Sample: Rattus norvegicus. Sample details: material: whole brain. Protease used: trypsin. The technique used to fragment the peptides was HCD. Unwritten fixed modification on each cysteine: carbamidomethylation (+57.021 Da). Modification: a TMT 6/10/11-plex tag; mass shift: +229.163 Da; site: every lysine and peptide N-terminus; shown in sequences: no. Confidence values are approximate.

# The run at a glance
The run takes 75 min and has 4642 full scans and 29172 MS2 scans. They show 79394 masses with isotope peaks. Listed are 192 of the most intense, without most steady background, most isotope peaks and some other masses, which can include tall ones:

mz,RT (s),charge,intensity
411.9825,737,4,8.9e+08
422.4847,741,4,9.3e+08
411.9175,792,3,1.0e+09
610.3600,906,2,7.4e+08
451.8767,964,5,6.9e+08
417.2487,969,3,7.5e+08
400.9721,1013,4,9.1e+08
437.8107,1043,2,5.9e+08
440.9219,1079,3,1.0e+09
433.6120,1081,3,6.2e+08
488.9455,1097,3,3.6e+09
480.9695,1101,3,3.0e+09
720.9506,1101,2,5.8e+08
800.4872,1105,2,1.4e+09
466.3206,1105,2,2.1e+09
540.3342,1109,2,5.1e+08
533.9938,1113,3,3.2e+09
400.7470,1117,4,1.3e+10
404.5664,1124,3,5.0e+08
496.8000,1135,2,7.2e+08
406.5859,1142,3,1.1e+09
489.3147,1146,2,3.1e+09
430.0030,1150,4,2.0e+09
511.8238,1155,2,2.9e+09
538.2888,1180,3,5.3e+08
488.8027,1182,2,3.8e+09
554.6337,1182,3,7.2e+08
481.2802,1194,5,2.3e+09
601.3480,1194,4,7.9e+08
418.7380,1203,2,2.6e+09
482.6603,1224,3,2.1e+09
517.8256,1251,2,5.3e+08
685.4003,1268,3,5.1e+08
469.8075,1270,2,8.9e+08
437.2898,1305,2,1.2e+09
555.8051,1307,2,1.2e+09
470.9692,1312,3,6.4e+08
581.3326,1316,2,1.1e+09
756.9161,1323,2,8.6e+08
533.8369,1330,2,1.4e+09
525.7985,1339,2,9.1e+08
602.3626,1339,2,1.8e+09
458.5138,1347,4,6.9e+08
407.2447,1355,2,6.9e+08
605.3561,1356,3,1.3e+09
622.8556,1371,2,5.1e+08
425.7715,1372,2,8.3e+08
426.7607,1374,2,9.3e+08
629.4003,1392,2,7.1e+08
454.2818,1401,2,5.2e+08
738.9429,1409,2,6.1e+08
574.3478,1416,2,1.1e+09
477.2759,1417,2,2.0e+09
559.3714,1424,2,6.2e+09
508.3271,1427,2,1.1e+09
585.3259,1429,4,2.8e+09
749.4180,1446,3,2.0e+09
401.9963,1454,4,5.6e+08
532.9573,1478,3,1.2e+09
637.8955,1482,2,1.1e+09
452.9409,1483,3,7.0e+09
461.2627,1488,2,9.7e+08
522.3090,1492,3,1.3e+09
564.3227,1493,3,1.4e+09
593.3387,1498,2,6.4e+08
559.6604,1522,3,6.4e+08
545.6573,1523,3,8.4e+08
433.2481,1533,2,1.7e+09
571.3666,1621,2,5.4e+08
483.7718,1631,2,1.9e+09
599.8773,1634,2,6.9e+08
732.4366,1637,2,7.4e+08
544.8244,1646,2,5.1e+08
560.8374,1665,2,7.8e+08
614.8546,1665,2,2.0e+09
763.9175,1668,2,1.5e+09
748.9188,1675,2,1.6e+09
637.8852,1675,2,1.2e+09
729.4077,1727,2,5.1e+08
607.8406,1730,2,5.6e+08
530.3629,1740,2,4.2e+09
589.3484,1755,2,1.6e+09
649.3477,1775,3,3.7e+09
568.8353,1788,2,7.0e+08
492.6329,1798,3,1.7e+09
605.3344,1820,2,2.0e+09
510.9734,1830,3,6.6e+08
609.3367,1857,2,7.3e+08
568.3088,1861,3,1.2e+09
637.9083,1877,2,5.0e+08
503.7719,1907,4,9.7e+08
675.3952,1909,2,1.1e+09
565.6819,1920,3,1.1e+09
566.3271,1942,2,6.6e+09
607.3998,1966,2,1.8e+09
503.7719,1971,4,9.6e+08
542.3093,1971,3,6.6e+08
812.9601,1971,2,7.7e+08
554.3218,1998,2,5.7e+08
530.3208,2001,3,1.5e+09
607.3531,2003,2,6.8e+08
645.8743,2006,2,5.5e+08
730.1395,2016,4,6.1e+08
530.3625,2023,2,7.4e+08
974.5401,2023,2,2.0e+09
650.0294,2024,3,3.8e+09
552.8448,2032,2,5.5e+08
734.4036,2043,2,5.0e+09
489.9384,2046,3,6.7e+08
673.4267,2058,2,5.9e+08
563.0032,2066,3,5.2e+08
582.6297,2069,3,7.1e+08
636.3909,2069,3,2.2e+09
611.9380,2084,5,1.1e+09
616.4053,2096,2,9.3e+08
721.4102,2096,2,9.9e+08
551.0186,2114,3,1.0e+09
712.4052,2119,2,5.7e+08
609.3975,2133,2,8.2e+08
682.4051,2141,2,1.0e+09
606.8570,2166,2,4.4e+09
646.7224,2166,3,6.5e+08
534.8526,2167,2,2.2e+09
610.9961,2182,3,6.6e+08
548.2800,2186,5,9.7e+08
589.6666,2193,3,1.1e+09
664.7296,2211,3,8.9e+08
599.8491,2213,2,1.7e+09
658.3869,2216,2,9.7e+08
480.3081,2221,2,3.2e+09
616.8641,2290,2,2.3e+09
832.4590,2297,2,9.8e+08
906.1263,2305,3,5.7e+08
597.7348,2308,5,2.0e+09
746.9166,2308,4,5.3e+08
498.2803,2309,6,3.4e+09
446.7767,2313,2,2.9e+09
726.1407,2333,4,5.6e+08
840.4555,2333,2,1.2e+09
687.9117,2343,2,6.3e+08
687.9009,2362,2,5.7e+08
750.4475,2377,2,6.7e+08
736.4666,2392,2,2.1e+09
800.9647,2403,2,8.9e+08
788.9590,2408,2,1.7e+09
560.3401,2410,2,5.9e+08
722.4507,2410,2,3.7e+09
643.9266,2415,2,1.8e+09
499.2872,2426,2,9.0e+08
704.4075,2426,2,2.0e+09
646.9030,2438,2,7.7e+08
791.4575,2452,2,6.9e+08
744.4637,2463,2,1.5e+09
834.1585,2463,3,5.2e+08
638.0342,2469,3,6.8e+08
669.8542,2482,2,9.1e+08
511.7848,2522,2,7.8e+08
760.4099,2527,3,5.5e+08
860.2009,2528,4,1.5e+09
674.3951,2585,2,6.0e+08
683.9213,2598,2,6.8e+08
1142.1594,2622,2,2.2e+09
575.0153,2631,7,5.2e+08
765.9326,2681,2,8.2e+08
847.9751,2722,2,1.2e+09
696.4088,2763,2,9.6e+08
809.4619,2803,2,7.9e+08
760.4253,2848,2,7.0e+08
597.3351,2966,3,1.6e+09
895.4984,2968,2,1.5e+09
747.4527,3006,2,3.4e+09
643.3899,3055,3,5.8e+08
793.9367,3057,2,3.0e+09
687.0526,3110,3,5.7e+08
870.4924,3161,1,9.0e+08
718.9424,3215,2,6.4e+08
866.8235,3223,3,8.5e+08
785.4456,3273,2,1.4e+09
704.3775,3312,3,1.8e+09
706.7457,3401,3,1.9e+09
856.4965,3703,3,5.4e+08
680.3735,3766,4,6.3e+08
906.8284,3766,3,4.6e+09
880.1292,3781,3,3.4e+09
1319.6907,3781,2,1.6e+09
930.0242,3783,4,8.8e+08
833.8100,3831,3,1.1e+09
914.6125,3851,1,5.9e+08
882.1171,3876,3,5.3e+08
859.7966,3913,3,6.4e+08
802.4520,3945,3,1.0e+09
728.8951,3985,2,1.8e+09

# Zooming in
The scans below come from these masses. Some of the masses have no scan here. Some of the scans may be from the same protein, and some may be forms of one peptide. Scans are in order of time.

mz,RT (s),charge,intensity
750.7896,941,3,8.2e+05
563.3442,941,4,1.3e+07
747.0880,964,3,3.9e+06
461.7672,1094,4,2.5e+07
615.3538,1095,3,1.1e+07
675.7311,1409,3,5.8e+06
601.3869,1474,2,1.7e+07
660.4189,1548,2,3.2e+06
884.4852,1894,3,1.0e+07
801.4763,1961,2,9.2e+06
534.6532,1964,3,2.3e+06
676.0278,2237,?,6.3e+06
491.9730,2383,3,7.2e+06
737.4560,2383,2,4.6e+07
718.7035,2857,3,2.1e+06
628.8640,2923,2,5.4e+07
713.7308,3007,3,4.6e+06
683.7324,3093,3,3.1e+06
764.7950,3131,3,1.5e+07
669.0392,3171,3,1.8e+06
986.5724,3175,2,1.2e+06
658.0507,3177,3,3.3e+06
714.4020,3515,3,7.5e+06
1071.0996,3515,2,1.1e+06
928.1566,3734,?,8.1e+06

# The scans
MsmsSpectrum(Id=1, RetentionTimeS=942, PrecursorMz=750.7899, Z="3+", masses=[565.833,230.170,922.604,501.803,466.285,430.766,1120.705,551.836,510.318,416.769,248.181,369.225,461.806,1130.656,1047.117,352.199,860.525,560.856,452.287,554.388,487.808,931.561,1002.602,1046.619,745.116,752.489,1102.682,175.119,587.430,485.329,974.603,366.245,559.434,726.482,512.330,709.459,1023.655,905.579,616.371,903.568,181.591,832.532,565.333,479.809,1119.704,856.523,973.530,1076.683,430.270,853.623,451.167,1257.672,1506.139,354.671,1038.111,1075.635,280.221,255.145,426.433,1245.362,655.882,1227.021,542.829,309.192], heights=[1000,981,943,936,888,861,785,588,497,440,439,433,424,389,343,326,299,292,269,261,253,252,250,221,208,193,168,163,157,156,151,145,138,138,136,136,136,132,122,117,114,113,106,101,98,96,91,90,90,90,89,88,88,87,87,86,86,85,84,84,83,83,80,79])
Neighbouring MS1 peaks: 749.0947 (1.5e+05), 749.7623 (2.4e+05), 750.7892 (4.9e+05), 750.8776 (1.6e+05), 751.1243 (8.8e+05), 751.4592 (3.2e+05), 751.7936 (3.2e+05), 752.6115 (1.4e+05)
Peptide matches:
* KGSEAAQPTPVKPPR	almost certain
Fragment ions: 175.12 is y1, 230.17 is tag ion, 255.15 is y2-NH3, 352.20 is y3-NH3, 366.25 is b3++, 369.23 is y3, 430.77 is b4++, 461.81 is y6++, 466.29 is b5++, 501.80 is b6++, 512.33 is y7++, 554.39 is int PVK, 559.43 is a1, 560.86 is y8++, 565.83 is b7++, 587.43 is b1, 616.37 is y9-NH3++, 655.88 is b9-H2O++, 709.46 is y4-NH3, 726.48 is y4, 745.12 is parent-NH3+++, 752.49 is int PTPVK, 832.53 is a4, 860.53 is b4, 903.57 is a5, 905.58 is y6-NH3, 922.60 is y6, 931.56 is b5, 974.60 is a6, 1002.60 is b6, 1023.66 is y7, 1120.71 is y8, 1130.66 is b7

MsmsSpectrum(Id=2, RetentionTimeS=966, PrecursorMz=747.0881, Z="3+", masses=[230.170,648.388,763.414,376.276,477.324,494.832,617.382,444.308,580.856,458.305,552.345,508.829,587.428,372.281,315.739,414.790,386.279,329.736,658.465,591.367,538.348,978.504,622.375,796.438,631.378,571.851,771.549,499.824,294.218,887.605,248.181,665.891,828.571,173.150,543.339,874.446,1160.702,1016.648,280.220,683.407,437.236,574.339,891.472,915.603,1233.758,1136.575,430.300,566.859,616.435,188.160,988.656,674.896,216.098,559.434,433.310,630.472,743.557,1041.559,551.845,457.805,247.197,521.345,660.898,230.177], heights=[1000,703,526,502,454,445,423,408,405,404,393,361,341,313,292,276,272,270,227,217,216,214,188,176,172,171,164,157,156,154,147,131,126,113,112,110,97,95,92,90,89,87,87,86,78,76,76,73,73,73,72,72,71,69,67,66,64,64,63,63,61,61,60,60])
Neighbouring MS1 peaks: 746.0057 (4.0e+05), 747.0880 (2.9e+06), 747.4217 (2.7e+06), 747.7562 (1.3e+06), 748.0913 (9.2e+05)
Peptide matches:
* KALGSTSGTSQDGNTK	almost certain
Fragment ions: 216.10 is int SQ, 230.17 is tag ion, 294.22 is b1++, 329.74 is b2++, 376.28 is y1, 386.28 is b3++, 414.79 is b4++, 437.24 is y6-H2O++, 458.31 is b5++, 477.32 is y2, 499.82 is b6-H2O++, 508.83 is b6++, 543.34 is b7-H2O++, 552.35 is b7++, 559.43 is a1, 571.85 is b8-H2O++, 574.34 is y3-NH3, 580.86 is b8++, 587.43 is b1, 591.37 is y3, 622.38 is b9-H2O++, 630.47 is a2, 631.38 is b9++, 648.39 is y4, 658.47 is b2, 665.89 is b10-H2O++, 674.90 is b10++, 743.56 is a3, 763.41 is y5, 771.55 is b3, 796.44 is b12++, 828.57 is b4, 874.45 is y6-NH3, 887.61 is a5, 891.47 is y6, 915.60 is b5, 978.50 is y7, 988.66 is a6, 1016.65 is b6, 1136.58 is y9, 1160.70 is b8

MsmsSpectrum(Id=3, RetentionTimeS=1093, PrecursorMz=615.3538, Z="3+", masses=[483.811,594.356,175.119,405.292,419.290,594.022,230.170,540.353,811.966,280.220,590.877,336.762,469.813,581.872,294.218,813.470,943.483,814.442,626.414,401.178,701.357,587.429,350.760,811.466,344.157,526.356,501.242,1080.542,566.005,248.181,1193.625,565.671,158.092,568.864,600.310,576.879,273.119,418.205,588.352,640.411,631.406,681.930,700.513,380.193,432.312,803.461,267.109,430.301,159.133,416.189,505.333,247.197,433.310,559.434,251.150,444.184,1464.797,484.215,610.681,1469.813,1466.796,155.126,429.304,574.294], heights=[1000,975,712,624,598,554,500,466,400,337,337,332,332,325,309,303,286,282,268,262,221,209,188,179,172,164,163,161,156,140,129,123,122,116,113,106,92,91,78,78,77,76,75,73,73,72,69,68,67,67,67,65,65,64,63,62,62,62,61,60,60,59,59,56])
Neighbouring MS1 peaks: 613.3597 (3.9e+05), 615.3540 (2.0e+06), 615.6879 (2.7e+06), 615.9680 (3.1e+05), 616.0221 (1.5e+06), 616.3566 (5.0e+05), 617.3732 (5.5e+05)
Peptide matches:
* KLHELTVM[Oxidation]QDR	almost certain
Fragment ions: 158.09 is y1-NH3, 175.12 is y1, 230.17 is tag ion, 273.12 is y2-NH3, 294.22 is b1++, 350.76 is b2++, 380.19 is int LHE, 401.18 is y3-NH3, 418.21 is y3, 419.29 is b3++, 483.81 is b4++, 501.24 is y4-CH4SO, 540.35 is b5++, 559.43 is a1, 581.87 is b6-H2O++, 587.43 is b1, 590.88 is b6++, 594.02 is parent-CH4SO+++, 594.36 is parent-CH4SO+++ isotope, 600.31 is y5-CH4SO, 631.41 is b7-H2O++, 640.41 is b7++, 700.51 is b2, 701.36 is y6-CH4SO, 814.44 is y7-CH4SO, 943.48 is y8-CH4SO, 1080.54 is y9-CH4SO, 1193.63 is y10-CH4SO

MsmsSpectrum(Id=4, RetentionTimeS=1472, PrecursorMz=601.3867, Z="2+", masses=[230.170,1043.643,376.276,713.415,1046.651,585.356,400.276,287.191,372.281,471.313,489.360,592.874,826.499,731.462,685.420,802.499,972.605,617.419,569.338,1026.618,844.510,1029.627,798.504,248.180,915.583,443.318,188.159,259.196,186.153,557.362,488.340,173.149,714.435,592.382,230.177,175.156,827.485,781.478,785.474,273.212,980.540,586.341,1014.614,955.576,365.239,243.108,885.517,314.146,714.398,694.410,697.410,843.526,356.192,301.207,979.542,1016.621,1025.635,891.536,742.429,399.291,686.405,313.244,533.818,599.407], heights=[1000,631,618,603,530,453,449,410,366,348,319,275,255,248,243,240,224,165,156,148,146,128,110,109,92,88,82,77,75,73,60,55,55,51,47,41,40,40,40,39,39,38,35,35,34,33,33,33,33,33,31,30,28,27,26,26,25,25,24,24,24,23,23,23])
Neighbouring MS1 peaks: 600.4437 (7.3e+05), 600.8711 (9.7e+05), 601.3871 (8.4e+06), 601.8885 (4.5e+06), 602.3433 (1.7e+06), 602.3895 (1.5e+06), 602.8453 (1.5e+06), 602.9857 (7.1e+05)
Peptide matches:
* GLANQLK	almost certain
Fragment ions: 230.17 is tag ion, 243.11 is int NQ, 259.20 is a1, 287.19 is b1, 314.15 is int ANQ, 356.19 is int NQL, 372.28 is a2, 376.28 is y1, 400.28 is b2, 443.32 is a3, 471.31 is b3, 489.36 is y2, 557.36 is a4, 585.36 is b4, 592.38 is parent-H2O++, 592.87 is parent-NH3++, 599.41 is y3-H2O, 617.42 is y3, 685.42 is a5, 713.42 is b5, 714.44 is y4-NH3, 731.46 is y4, 785.47 is y5-NH3, 798.50 is a6, 802.50 is y5, 826.50 is b6, 915.58 is y6

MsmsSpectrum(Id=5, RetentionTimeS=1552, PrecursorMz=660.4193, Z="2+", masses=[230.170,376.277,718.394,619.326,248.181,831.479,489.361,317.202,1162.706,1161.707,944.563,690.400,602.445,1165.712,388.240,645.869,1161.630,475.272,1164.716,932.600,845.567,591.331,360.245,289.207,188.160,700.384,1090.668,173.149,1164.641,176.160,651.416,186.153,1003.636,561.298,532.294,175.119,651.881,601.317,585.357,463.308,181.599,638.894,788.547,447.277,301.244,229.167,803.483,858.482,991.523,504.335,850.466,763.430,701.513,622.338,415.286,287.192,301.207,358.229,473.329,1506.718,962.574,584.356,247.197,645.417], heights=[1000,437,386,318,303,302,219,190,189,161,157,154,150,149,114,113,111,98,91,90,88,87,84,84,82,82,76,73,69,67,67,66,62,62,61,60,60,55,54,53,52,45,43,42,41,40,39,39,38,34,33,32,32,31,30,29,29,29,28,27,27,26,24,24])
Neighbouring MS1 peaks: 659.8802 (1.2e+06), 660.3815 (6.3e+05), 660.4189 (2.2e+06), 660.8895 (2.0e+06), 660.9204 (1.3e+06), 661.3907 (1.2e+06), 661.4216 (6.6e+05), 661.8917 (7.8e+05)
Peptide matches:
* SASGSVILK	almost certain
Fragment ions: 230.17 is tag ion, 289.21 is a1, 317.20 is b1, 360.25 is a2, 376.28 is y1, 388.24 is b2, 447.28 is a3, 475.27 is b3, 489.36 is y2, 532.29 is b4, 591.33 is a5, 601.32 is b5-H2O, 602.45 is y3, 619.33 is b5, 651.42 is parent-H2O++, 690.40 is a6, 700.38 is b6-H2O, 701.51 is y4, 718.39 is b6, 788.55 is y5, 803.48 is a7, 831.48 is b7, 845.57 is y6, 932.60 is y7, 944.56 is b8, 1003.64 is y8

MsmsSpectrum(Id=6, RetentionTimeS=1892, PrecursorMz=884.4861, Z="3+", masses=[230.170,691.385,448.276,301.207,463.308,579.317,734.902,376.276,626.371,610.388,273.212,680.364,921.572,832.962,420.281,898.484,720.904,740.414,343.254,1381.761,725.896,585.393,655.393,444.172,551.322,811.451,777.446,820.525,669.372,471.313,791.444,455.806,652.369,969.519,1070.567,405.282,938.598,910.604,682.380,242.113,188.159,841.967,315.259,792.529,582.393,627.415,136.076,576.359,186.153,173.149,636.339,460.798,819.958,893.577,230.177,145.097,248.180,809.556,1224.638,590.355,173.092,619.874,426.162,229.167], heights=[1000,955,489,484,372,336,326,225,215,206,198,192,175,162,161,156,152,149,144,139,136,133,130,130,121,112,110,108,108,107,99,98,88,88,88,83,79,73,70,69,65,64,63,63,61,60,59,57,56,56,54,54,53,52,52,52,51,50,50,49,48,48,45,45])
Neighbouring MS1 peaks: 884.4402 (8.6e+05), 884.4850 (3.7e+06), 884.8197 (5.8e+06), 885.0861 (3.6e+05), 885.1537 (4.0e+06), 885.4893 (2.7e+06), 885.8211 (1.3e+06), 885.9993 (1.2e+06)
Peptide matches:
* LQRPLTPGSSDSLTASANYSK	almost certain
Fragment ions: 136.08 is Imm-Y, 145.10 is int TA-CO, 173.09 is int TA, 230.17 is tag ion, 242.11 is int PGS, 315.26 is a1, 343.25 is b1, 376.28 is y1, 444.17 is int PGSSD, 460.80 is b6-H2O++, 463.31 is y2, 471.31 is b2, 590.36 is b9++, 610.39 is b3-NH3, 626.37 is y3, 627.42 is b3, 682.38 is b11-H2O++, 691.39 is b11++, 725.90 is b12-H2O++, 734.90 is b12++, 740.41 is y4, 791.44 is b13++, 811.45 is y5, 820.53 is b5-NH3, 832.96 is b14-H2O++, 841.97 is b14++, 898.48 is y6, 910.60 is a6, 921.57 is b6-NH3, 938.60 is b6, 969.52 is y7, 1070.57 is y8, 1381.76 is b11

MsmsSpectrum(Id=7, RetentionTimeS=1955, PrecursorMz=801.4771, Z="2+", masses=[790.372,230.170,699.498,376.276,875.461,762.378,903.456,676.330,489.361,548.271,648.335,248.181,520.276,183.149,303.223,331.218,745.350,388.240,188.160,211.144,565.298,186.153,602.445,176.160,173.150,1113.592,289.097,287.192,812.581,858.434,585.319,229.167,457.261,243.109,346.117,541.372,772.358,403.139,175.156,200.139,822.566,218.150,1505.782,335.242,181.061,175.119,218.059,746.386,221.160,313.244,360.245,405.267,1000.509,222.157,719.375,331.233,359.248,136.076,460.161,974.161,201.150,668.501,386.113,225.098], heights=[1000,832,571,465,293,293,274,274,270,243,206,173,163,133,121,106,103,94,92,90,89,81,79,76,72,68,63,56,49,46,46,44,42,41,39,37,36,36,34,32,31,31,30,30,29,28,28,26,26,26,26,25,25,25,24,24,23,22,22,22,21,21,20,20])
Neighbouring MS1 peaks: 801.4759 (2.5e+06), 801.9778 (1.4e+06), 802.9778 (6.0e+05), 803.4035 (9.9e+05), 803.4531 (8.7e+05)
Peptide matches:
* TGCQNIPIIK	almost certain
Fragment ions: 183.15 is int IP-CO, 211.14 is int IP, 218.06 is int GC, 230.17 is tag ion, 243.11 is int QN, 289.10 is int CQ, 303.22 is a1, 331.22 is b1, 346.12 is int GCQ, 359.25 is y1-NH3, 360.25 is a2, 376.28 is y1, 388.24 is b2, 403.14 is int CQN, 460.16 is int GCQN, 489.36 is y2, 520.28 is a3, 548.27 is b3, 602.45 is y3, 648.34 is a4, 676.33 is b4, 699.50 is y4, 762.38 is a5, 772.36 is b5-H2O, 790.37 is b5, 812.58 is y5, 875.46 is a6, 903.46 is b6, 1000.51 is b7, 1113.59 is b8

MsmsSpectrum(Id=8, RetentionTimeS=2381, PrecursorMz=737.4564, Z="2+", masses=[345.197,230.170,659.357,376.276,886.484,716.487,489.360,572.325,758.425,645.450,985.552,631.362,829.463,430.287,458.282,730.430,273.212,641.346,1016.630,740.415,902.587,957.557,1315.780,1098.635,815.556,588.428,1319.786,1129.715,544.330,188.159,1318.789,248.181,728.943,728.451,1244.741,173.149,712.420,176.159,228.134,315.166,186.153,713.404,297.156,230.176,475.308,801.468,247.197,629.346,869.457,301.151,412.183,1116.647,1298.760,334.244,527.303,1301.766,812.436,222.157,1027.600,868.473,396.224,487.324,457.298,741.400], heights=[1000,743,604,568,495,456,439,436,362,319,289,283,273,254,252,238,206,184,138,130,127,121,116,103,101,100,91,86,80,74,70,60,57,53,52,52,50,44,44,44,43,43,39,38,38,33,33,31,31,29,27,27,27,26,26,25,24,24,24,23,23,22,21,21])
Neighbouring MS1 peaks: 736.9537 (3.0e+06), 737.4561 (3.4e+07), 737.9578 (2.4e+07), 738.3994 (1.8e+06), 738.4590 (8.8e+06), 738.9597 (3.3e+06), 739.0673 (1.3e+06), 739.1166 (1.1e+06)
Peptide matches:
* DINSVAGVLK	almost certain
Fragment ions: 228.13 is int IN, 230.17 is tag ion, 297.16 is int INS-H2O, 301.15 is int NSV, 315.17 is int INS, 345.20 is b1, 376.28 is y1, 430.29 is a2, 458.28 is b2, 489.36 is y2, 544.33 is a3, 572.33 is b3, 588.43 is y3, 631.36 is a4, 641.35 is b4-H2O, 645.45 is y4, 659.36 is b4, 716.49 is y5, 728.45 is parent-H2O++, 728.94 is parent-NH3++, 730.43 is a5, 740.42 is b5-H2O, 741.40 is b5-NH3, 758.43 is b5, 801.47 is a6, 812.44 is b6-NH3, 815.56 is y6, 829.46 is b6, 868.47 is b7-H2O, 869.46 is b7-NH3, 886.48 is b7, 902.59 is y7, 957.56 is a8, 985.55 is b8, 1016.63 is y8, 1098.64 is b9, 1129.72 is y9

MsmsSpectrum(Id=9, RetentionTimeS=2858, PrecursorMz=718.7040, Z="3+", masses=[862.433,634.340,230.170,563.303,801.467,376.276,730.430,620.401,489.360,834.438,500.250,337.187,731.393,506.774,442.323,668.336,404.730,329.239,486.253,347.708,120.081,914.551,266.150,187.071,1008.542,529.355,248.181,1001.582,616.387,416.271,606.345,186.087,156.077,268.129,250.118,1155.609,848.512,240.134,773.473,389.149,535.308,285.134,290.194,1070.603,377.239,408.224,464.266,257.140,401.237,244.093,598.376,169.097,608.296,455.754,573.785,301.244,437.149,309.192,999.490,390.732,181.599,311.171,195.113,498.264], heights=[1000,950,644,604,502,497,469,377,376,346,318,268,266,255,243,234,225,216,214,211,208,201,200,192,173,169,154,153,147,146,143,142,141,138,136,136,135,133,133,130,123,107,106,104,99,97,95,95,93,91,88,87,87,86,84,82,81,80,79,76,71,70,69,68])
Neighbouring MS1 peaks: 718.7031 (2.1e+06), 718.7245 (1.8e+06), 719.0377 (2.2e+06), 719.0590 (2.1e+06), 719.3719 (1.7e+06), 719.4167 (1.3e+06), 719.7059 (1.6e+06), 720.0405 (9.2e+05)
Peptide matches:
* FGEAPMHFCEVMLK	almost certain
Fragment ions: 120.08 is Imm-F, 169.10 is int AP, 187.07 is int GE, 230.17 is tag ion, 257.14 is int HF-CO, 285.13 is int HF, 376.28 is y1, 377.24 is b1, 389.15 is int CEV, 437.15 is int FCE, 489.36 is y2, 500.25 is b7++, 535.31 is a3, 563.30 is b3, 573.79 is b8++, 606.35 is a4, 620.40 is y3, 634.34 is b4, 731.39 is b5, 834.44 is a6, 848.51 is y5, 862.43 is b6, 999.49 is b7, 1008.54 is y6, 1155.61 is y7

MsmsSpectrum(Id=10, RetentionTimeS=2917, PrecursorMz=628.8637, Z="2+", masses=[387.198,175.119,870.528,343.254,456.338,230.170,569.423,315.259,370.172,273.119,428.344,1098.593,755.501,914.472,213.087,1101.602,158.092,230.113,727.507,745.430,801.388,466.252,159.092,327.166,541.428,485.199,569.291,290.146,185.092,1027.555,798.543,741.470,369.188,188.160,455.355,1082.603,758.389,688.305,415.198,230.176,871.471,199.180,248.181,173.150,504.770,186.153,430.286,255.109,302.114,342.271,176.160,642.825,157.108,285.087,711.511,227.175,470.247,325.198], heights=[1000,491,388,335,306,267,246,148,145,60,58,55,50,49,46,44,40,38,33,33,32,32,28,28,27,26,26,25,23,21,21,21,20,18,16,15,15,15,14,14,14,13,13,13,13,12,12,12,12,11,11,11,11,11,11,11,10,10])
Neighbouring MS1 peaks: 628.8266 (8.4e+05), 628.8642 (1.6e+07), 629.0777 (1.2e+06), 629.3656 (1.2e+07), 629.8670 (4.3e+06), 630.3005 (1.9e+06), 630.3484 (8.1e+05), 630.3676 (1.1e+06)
Peptide matches:
* LILWDPDR	almost certain
Fragment ions: 157.11 is y1-H2O, 158.09 is y1-NH3, 159.09 is Imm-W, 175.12 is y1, 185.09 is int DP-CO, 199.18 is int IL-CO, 213.09 is int DP, 227.18 is int IL, 230.17 is tag ion, 273.12 is y2-NH3, 290.15 is y2, 302.11 is int WD, 315.26 is a1, 343.25 is b1, 369.19 is y3-H2O, 370.17 is y3-NH3, 387.20 is y3, 415.20 is int LWD, 428.34 is a2, 456.34 is b2, 485.20 is y4-NH3, 541.43 is a3, 569.42 is b3, 688.31 is y5, 727.51 is a4, 755.50 is b4, 801.39 is y6, 870.53 is b5, 914.47 is y7, 1082.60 is b7

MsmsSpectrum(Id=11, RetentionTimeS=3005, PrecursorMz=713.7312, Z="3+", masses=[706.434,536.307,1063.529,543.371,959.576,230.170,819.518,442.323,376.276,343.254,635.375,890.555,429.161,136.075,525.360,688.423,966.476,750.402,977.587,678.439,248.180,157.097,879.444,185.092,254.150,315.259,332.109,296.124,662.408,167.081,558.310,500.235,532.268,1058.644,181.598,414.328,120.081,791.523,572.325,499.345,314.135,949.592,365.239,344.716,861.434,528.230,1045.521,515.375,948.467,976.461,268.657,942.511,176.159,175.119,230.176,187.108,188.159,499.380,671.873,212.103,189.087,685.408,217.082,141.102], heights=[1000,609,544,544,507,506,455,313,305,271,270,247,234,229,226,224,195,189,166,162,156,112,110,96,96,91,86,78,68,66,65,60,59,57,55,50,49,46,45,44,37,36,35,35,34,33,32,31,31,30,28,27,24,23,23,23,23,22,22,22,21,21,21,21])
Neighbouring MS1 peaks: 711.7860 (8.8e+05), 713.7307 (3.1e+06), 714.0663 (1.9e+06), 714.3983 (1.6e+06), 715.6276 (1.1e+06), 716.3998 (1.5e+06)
Peptide matches:
* LVTYLASVPSEDVCK	almost certain
Fragment ions: 136.08 is Imm-Y, 157.10 is int PS-CO, 167.08 is int PS-H2O, 185.09 is int PS, 187.11 is int SV, 189.09 is int SE-CO, 217.08 is int SE, 230.17 is tag ion, 268.66 is y2++, 296.12 is int PSE-H2O, 314.14 is int PSE, 315.26 is a1, 332.11 is int SED, 343.25 is b1, 376.28 is y1, 414.33 is a2, 429.16 is int PSED, 442.32 is b2, 515.38 is a3, 525.36 is b3-H2O, 528.23 is int PSEDV, 532.27 is y7++, 536.31 is y2, 543.37 is b3, 635.38 is y3, 678.44 is a4, 688.42 is b4-H2O, 706.43 is b4, 750.40 is y4, 791.52 is a5, 819.52 is b5, 861.43 is y5-H2O, 879.44 is y5, 890.56 is b6, 948.47 is y6-H2O, 949.59 is a7, 959.58 is b7-H2O, 966.48 is y6, 977.59 is b7, 1045.52 is y7-H2O, 1058.64 is b8-H2O, 1063.53 is y7

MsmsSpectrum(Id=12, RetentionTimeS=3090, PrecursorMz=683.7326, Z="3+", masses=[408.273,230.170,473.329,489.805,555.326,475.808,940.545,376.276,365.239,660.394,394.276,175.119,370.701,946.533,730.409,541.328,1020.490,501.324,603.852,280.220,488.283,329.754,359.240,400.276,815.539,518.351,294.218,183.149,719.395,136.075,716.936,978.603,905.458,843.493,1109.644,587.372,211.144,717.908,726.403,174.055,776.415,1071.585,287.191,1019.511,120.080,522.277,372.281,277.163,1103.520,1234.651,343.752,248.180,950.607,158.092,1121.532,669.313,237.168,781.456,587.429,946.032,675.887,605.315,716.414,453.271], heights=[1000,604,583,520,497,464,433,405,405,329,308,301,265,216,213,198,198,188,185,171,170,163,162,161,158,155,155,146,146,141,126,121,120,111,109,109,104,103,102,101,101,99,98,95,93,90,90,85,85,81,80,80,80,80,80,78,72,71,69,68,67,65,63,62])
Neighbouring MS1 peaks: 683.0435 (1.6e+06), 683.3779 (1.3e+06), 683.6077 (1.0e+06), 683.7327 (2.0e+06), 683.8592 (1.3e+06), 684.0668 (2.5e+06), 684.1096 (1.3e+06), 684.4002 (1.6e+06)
Peptide matches:
* KVEYMPLLEEALR	almost certain
Fragment ions: 136.08 is Imm-Y, 158.09 is y1-NH3, 175.12 is y1, 183.15 is int PL-CO, 211.14 is int PL, 230.17 is tag ion, 294.22 is b1++, 343.75 is b2++, 359.24 is y3, 408.27 is b3++, 453.27 is int PLLE, 488.28 is y4, 489.81 is b4++, 555.33 is b5++, 587.43 is b1, 603.85 is b6++, 660.39 is b7++, 716.94 is b8++, 730.41 is y6, 781.46 is b9++, 815.54 is b3, 843.49 is y7, 940.55 is y8, 950.61 is a4, 978.60 is b4, 1071.59 is y9, 1109.64 is b5, 1234.65 is y10

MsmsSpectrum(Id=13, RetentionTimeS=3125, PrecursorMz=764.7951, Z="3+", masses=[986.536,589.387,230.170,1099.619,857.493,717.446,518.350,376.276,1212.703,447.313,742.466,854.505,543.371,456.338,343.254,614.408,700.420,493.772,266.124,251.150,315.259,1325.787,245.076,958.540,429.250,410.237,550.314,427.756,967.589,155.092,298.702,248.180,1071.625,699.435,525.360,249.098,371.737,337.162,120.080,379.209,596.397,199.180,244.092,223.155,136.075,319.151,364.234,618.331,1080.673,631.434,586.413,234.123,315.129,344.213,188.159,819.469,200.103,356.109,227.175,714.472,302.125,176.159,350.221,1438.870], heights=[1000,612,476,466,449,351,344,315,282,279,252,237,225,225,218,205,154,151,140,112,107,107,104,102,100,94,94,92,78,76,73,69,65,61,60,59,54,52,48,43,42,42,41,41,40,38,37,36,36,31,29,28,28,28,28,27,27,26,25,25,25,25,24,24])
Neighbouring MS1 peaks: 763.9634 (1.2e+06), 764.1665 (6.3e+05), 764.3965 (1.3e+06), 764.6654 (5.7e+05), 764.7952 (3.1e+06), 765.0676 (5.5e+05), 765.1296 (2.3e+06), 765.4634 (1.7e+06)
Peptide matches:
* LLSAQDEILLLHQAAAK	almost certain
Fragment ions: 199.18 is int IL-CO, 200.10 is int AQ, 223.16 is int LH-CO, 227.18 is int IL, 230.17 is tag ion, 244.09 is int QD, 245.08 is int DE, 251.15 is int LH, 266.12 is int HQ, 315.13 is int AQD, 315.26 is a1, 337.16 is int HQA, 343.25 is b1, 364.23 is int LLH, 376.28 is y1, 379.21 is int LHQ, 427.76 is y6++, 447.31 is y2, 456.34 is b2, 518.35 is y3, 525.36 is b3-H2O, 543.37 is b3, 586.41 is a4, 589.39 is y4, 596.40 is b4-H2O, 614.41 is b4, 700.42 is y5-NH3, 714.47 is a5, 717.45 is y5, 742.47 is b5, 854.51 is y6, 857.49 is b6, 958.54 is a7, 967.59 is y7, 986.54 is b7, 1071.63 is a8, 1080.67 is y8, 1099.62 is b8, 1212.70 is b9, 1325.79 is b10, 1438.87 is b11

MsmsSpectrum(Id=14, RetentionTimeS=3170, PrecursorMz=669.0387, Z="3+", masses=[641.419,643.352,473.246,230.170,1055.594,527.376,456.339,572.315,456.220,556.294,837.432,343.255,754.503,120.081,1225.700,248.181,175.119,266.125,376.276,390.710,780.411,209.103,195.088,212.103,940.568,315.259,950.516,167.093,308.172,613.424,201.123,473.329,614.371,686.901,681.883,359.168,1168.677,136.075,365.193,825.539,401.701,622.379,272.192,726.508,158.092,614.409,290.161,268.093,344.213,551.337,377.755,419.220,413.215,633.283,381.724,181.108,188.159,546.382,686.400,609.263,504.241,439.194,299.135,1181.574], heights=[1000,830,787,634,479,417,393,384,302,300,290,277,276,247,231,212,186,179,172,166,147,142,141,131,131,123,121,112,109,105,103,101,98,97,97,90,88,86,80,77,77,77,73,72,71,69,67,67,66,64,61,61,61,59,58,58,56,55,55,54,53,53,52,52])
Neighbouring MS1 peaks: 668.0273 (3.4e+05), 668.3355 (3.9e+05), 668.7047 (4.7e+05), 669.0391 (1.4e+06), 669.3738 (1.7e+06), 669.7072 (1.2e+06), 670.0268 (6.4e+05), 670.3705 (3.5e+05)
Peptide matches:
* LLANLADDLGHAVPNSR	almost certain
Fragment ions: 158.09 is y1-NH3, 167.09 is int GH-CO, 175.12 is y1, 181.11 is int HA-CO, 195.09 is int GH, 209.10 is int HA, 212.10 is int PN, 230.17 is tag ion, 266.13 is int GHA, 299.14 is int PNS, 308.17 is int LGH, 315.26 is a1, 343.26 is b1, 359.17 is y3-NH3, 365.19 is int GHAV, 390.71 is y7++, 419.22 is y8++, 456.22 is y4-NH3, 456.34 is b2, 473.25 is y4, 527.38 is b3, 572.32 is y5, 613.42 is a4, 641.42 is b4, 643.35 is y6, 681.88 is b11++, 726.51 is a5, 754.50 is b5, 780.41 is y7, 825.54 is b6, 837.43 is y8, 940.57 is b7, 950.52 is y9, 1055.59 is b8, 1168.68 is b9, 1225.70 is b10

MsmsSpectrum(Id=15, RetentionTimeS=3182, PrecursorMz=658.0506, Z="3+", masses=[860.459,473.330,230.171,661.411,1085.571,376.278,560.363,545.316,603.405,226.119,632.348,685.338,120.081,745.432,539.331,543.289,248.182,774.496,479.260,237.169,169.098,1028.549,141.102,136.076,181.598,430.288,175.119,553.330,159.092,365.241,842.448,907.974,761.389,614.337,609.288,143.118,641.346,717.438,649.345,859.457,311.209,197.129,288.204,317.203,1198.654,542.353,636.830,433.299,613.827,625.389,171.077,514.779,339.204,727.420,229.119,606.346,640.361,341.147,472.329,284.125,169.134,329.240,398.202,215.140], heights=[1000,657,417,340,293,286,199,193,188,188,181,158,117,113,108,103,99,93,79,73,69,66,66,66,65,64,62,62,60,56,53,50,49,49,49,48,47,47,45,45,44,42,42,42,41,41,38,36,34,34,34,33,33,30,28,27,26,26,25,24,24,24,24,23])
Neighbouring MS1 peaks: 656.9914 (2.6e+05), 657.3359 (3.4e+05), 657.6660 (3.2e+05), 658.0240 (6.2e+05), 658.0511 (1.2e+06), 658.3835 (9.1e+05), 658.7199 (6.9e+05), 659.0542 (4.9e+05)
Peptide matches:
* SLDSLDPAGLLTSPK	almost certain
Fragment ions: 141.10 is int PA-CO, 169.10 is int PA, 197.13 is int LT-H2O, 215.14 is int LT, 226.12 is int PAG, 229.12 is int LD, 230.17 is tag ion, 237.17 is y2++, 284.13 is int DPA, 317.20 is b1, 339.20 is int PAGL, 341.15 is int DPAG, 376.28 is y1, 430.29 is b2, 473.33 is y2, 542.35 is y3-H2O, 545.32 is b3, 560.36 is y3, 614.34 is b4-H2O, 632.35 is b4, 661.41 is y4, 717.44 is a5, 727.42 is b5-H2O, 745.43 is b5, 774.50 is y5, 842.45 is b6-H2O, 860.46 is b6, 1028.55 is b8, 1085.57 is b9, 1198.65 is b10

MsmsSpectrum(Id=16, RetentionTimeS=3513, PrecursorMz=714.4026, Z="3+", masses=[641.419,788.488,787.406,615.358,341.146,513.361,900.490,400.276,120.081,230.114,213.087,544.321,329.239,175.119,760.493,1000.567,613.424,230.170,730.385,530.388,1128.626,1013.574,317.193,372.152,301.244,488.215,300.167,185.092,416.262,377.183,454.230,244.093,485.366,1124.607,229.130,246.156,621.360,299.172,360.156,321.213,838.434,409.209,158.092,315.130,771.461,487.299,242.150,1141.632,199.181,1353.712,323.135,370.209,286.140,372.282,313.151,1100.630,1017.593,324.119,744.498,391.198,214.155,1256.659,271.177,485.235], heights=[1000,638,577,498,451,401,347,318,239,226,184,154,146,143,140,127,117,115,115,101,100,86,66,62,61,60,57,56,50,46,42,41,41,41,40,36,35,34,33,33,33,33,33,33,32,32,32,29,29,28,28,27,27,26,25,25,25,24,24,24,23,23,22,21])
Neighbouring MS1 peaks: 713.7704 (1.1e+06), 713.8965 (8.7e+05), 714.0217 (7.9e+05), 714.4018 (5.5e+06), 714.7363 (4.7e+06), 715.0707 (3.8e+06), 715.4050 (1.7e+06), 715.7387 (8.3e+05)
Peptide matches:
* VALQFPDQLLGDAGAVAAR	almost certain
Fragment ions: 120.08 is Imm-F, 158.09 is y1-NH3, 175.12 is y1, 185.09 is int PD-CO, 213.09 is int PD, 214.16 is int LQ-CO, 229.13 is y2-NH3, 230.17 is tag ion, 242.15 is int LQ, 244.09 is int DQ, 246.16 is y2, 286.14 is int LGD, 299.17 is int AGAV, 300.17 is y3-NH3, 301.24 is a1, 315.13 is int DAGA, 317.19 is y3, 329.24 is b1, 341.15 is int PDQ, 360.16 is int FPD, 372.28 is a2, 400.28 is b2, 416.26 is y4, 454.23 is int PDQL, 485.37 is a3, 487.30 is y5, 488.22 is int QFPD, 513.36 is b3, 544.32 is y6, 613.42 is a4, 615.36 is y7, 641.42 is b4, 730.39 is y8, 760.49 is a5, 771.46 is b5-NH3, 787.41 is y9, 788.49 is b5, 900.49 is y10, 1000.57 is b7, 1013.57 is y11, 1100.63 is a8, 1124.61 is y12-NH3, 1128.63 is b8, 1141.63 is y12, 1256.66 is y13, 1353.71 is y14

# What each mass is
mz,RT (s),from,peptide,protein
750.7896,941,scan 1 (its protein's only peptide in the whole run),KGSEAAQPTPVKPPR,Cavin3 (rests on one peptide)
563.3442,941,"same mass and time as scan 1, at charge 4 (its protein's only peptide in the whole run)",KGSEAAQPTPVKPPR,Cavin3 (rests on one peptide)
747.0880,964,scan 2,KALGSTSGTSQDGNTK,Trio
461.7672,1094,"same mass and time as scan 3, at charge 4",KLHELTVM[Oxidation]QDR,Kif5b
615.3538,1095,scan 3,KLHELTVM[Oxidation]QDR,Kif5b
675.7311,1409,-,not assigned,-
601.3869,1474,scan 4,GLANQLK,Gcn1
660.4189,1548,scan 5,SASGSVILK,Mpp2
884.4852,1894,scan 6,LQRPLTPGSSDSLTASANYSK,Trio
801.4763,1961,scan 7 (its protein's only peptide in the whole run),TGCQNIPIIK,Grm7 (rests on one peptide)
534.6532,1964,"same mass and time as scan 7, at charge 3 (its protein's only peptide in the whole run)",TGCQNIPIIK,Grm7 (rests on one peptide)
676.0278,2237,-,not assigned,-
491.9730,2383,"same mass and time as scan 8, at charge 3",DINSVAGVLK,Srgap3
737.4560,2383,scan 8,DINSVAGVLK,Srgap3
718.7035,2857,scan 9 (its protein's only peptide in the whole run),FGEAPMHFCEVMLK,Anapc2 (rests on one peptide)
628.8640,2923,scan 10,LILWDPDR,Mpp2
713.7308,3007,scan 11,LVTYLASVPSEDVCK,a variant or close relative of Trio
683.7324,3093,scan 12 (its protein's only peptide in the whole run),KVEYMPLLEEALR,Acss3 (rests on one peptide)
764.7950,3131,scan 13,LLSAQDEILLLHQAAAK,Slmap
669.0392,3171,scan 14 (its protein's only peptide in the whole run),LLANLADDLGHAVPNSR,Large ribosomal subunit protein mL50 (A0A8I6AF38) (rests on one peptide)
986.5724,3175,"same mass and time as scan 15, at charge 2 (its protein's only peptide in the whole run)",SLDSLDPAGLLTSPK,Dlgap1 (rests on one peptide)
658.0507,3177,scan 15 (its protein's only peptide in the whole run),SLDSLDPAGLLTSPK,Dlgap1 (rests on one peptide)
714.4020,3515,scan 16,VALQFPDQLLGDAGAVAAR,Dph2
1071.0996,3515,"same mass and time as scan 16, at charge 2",VALQFPDQLLGDAGAVAAR,Dph2
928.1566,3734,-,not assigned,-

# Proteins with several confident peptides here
- Scans 2, 6 and 11: 3 peptides of Triple functional domain protein (Trio, F1M0Z1) or of its close relatives.
- Scans 5 and 10: 2 peptides of MAGUK p55 subfamily member 2 (Mpp2, D3ZAA9). These scans cover residues 206-214 and 370-377 of its 552 residues.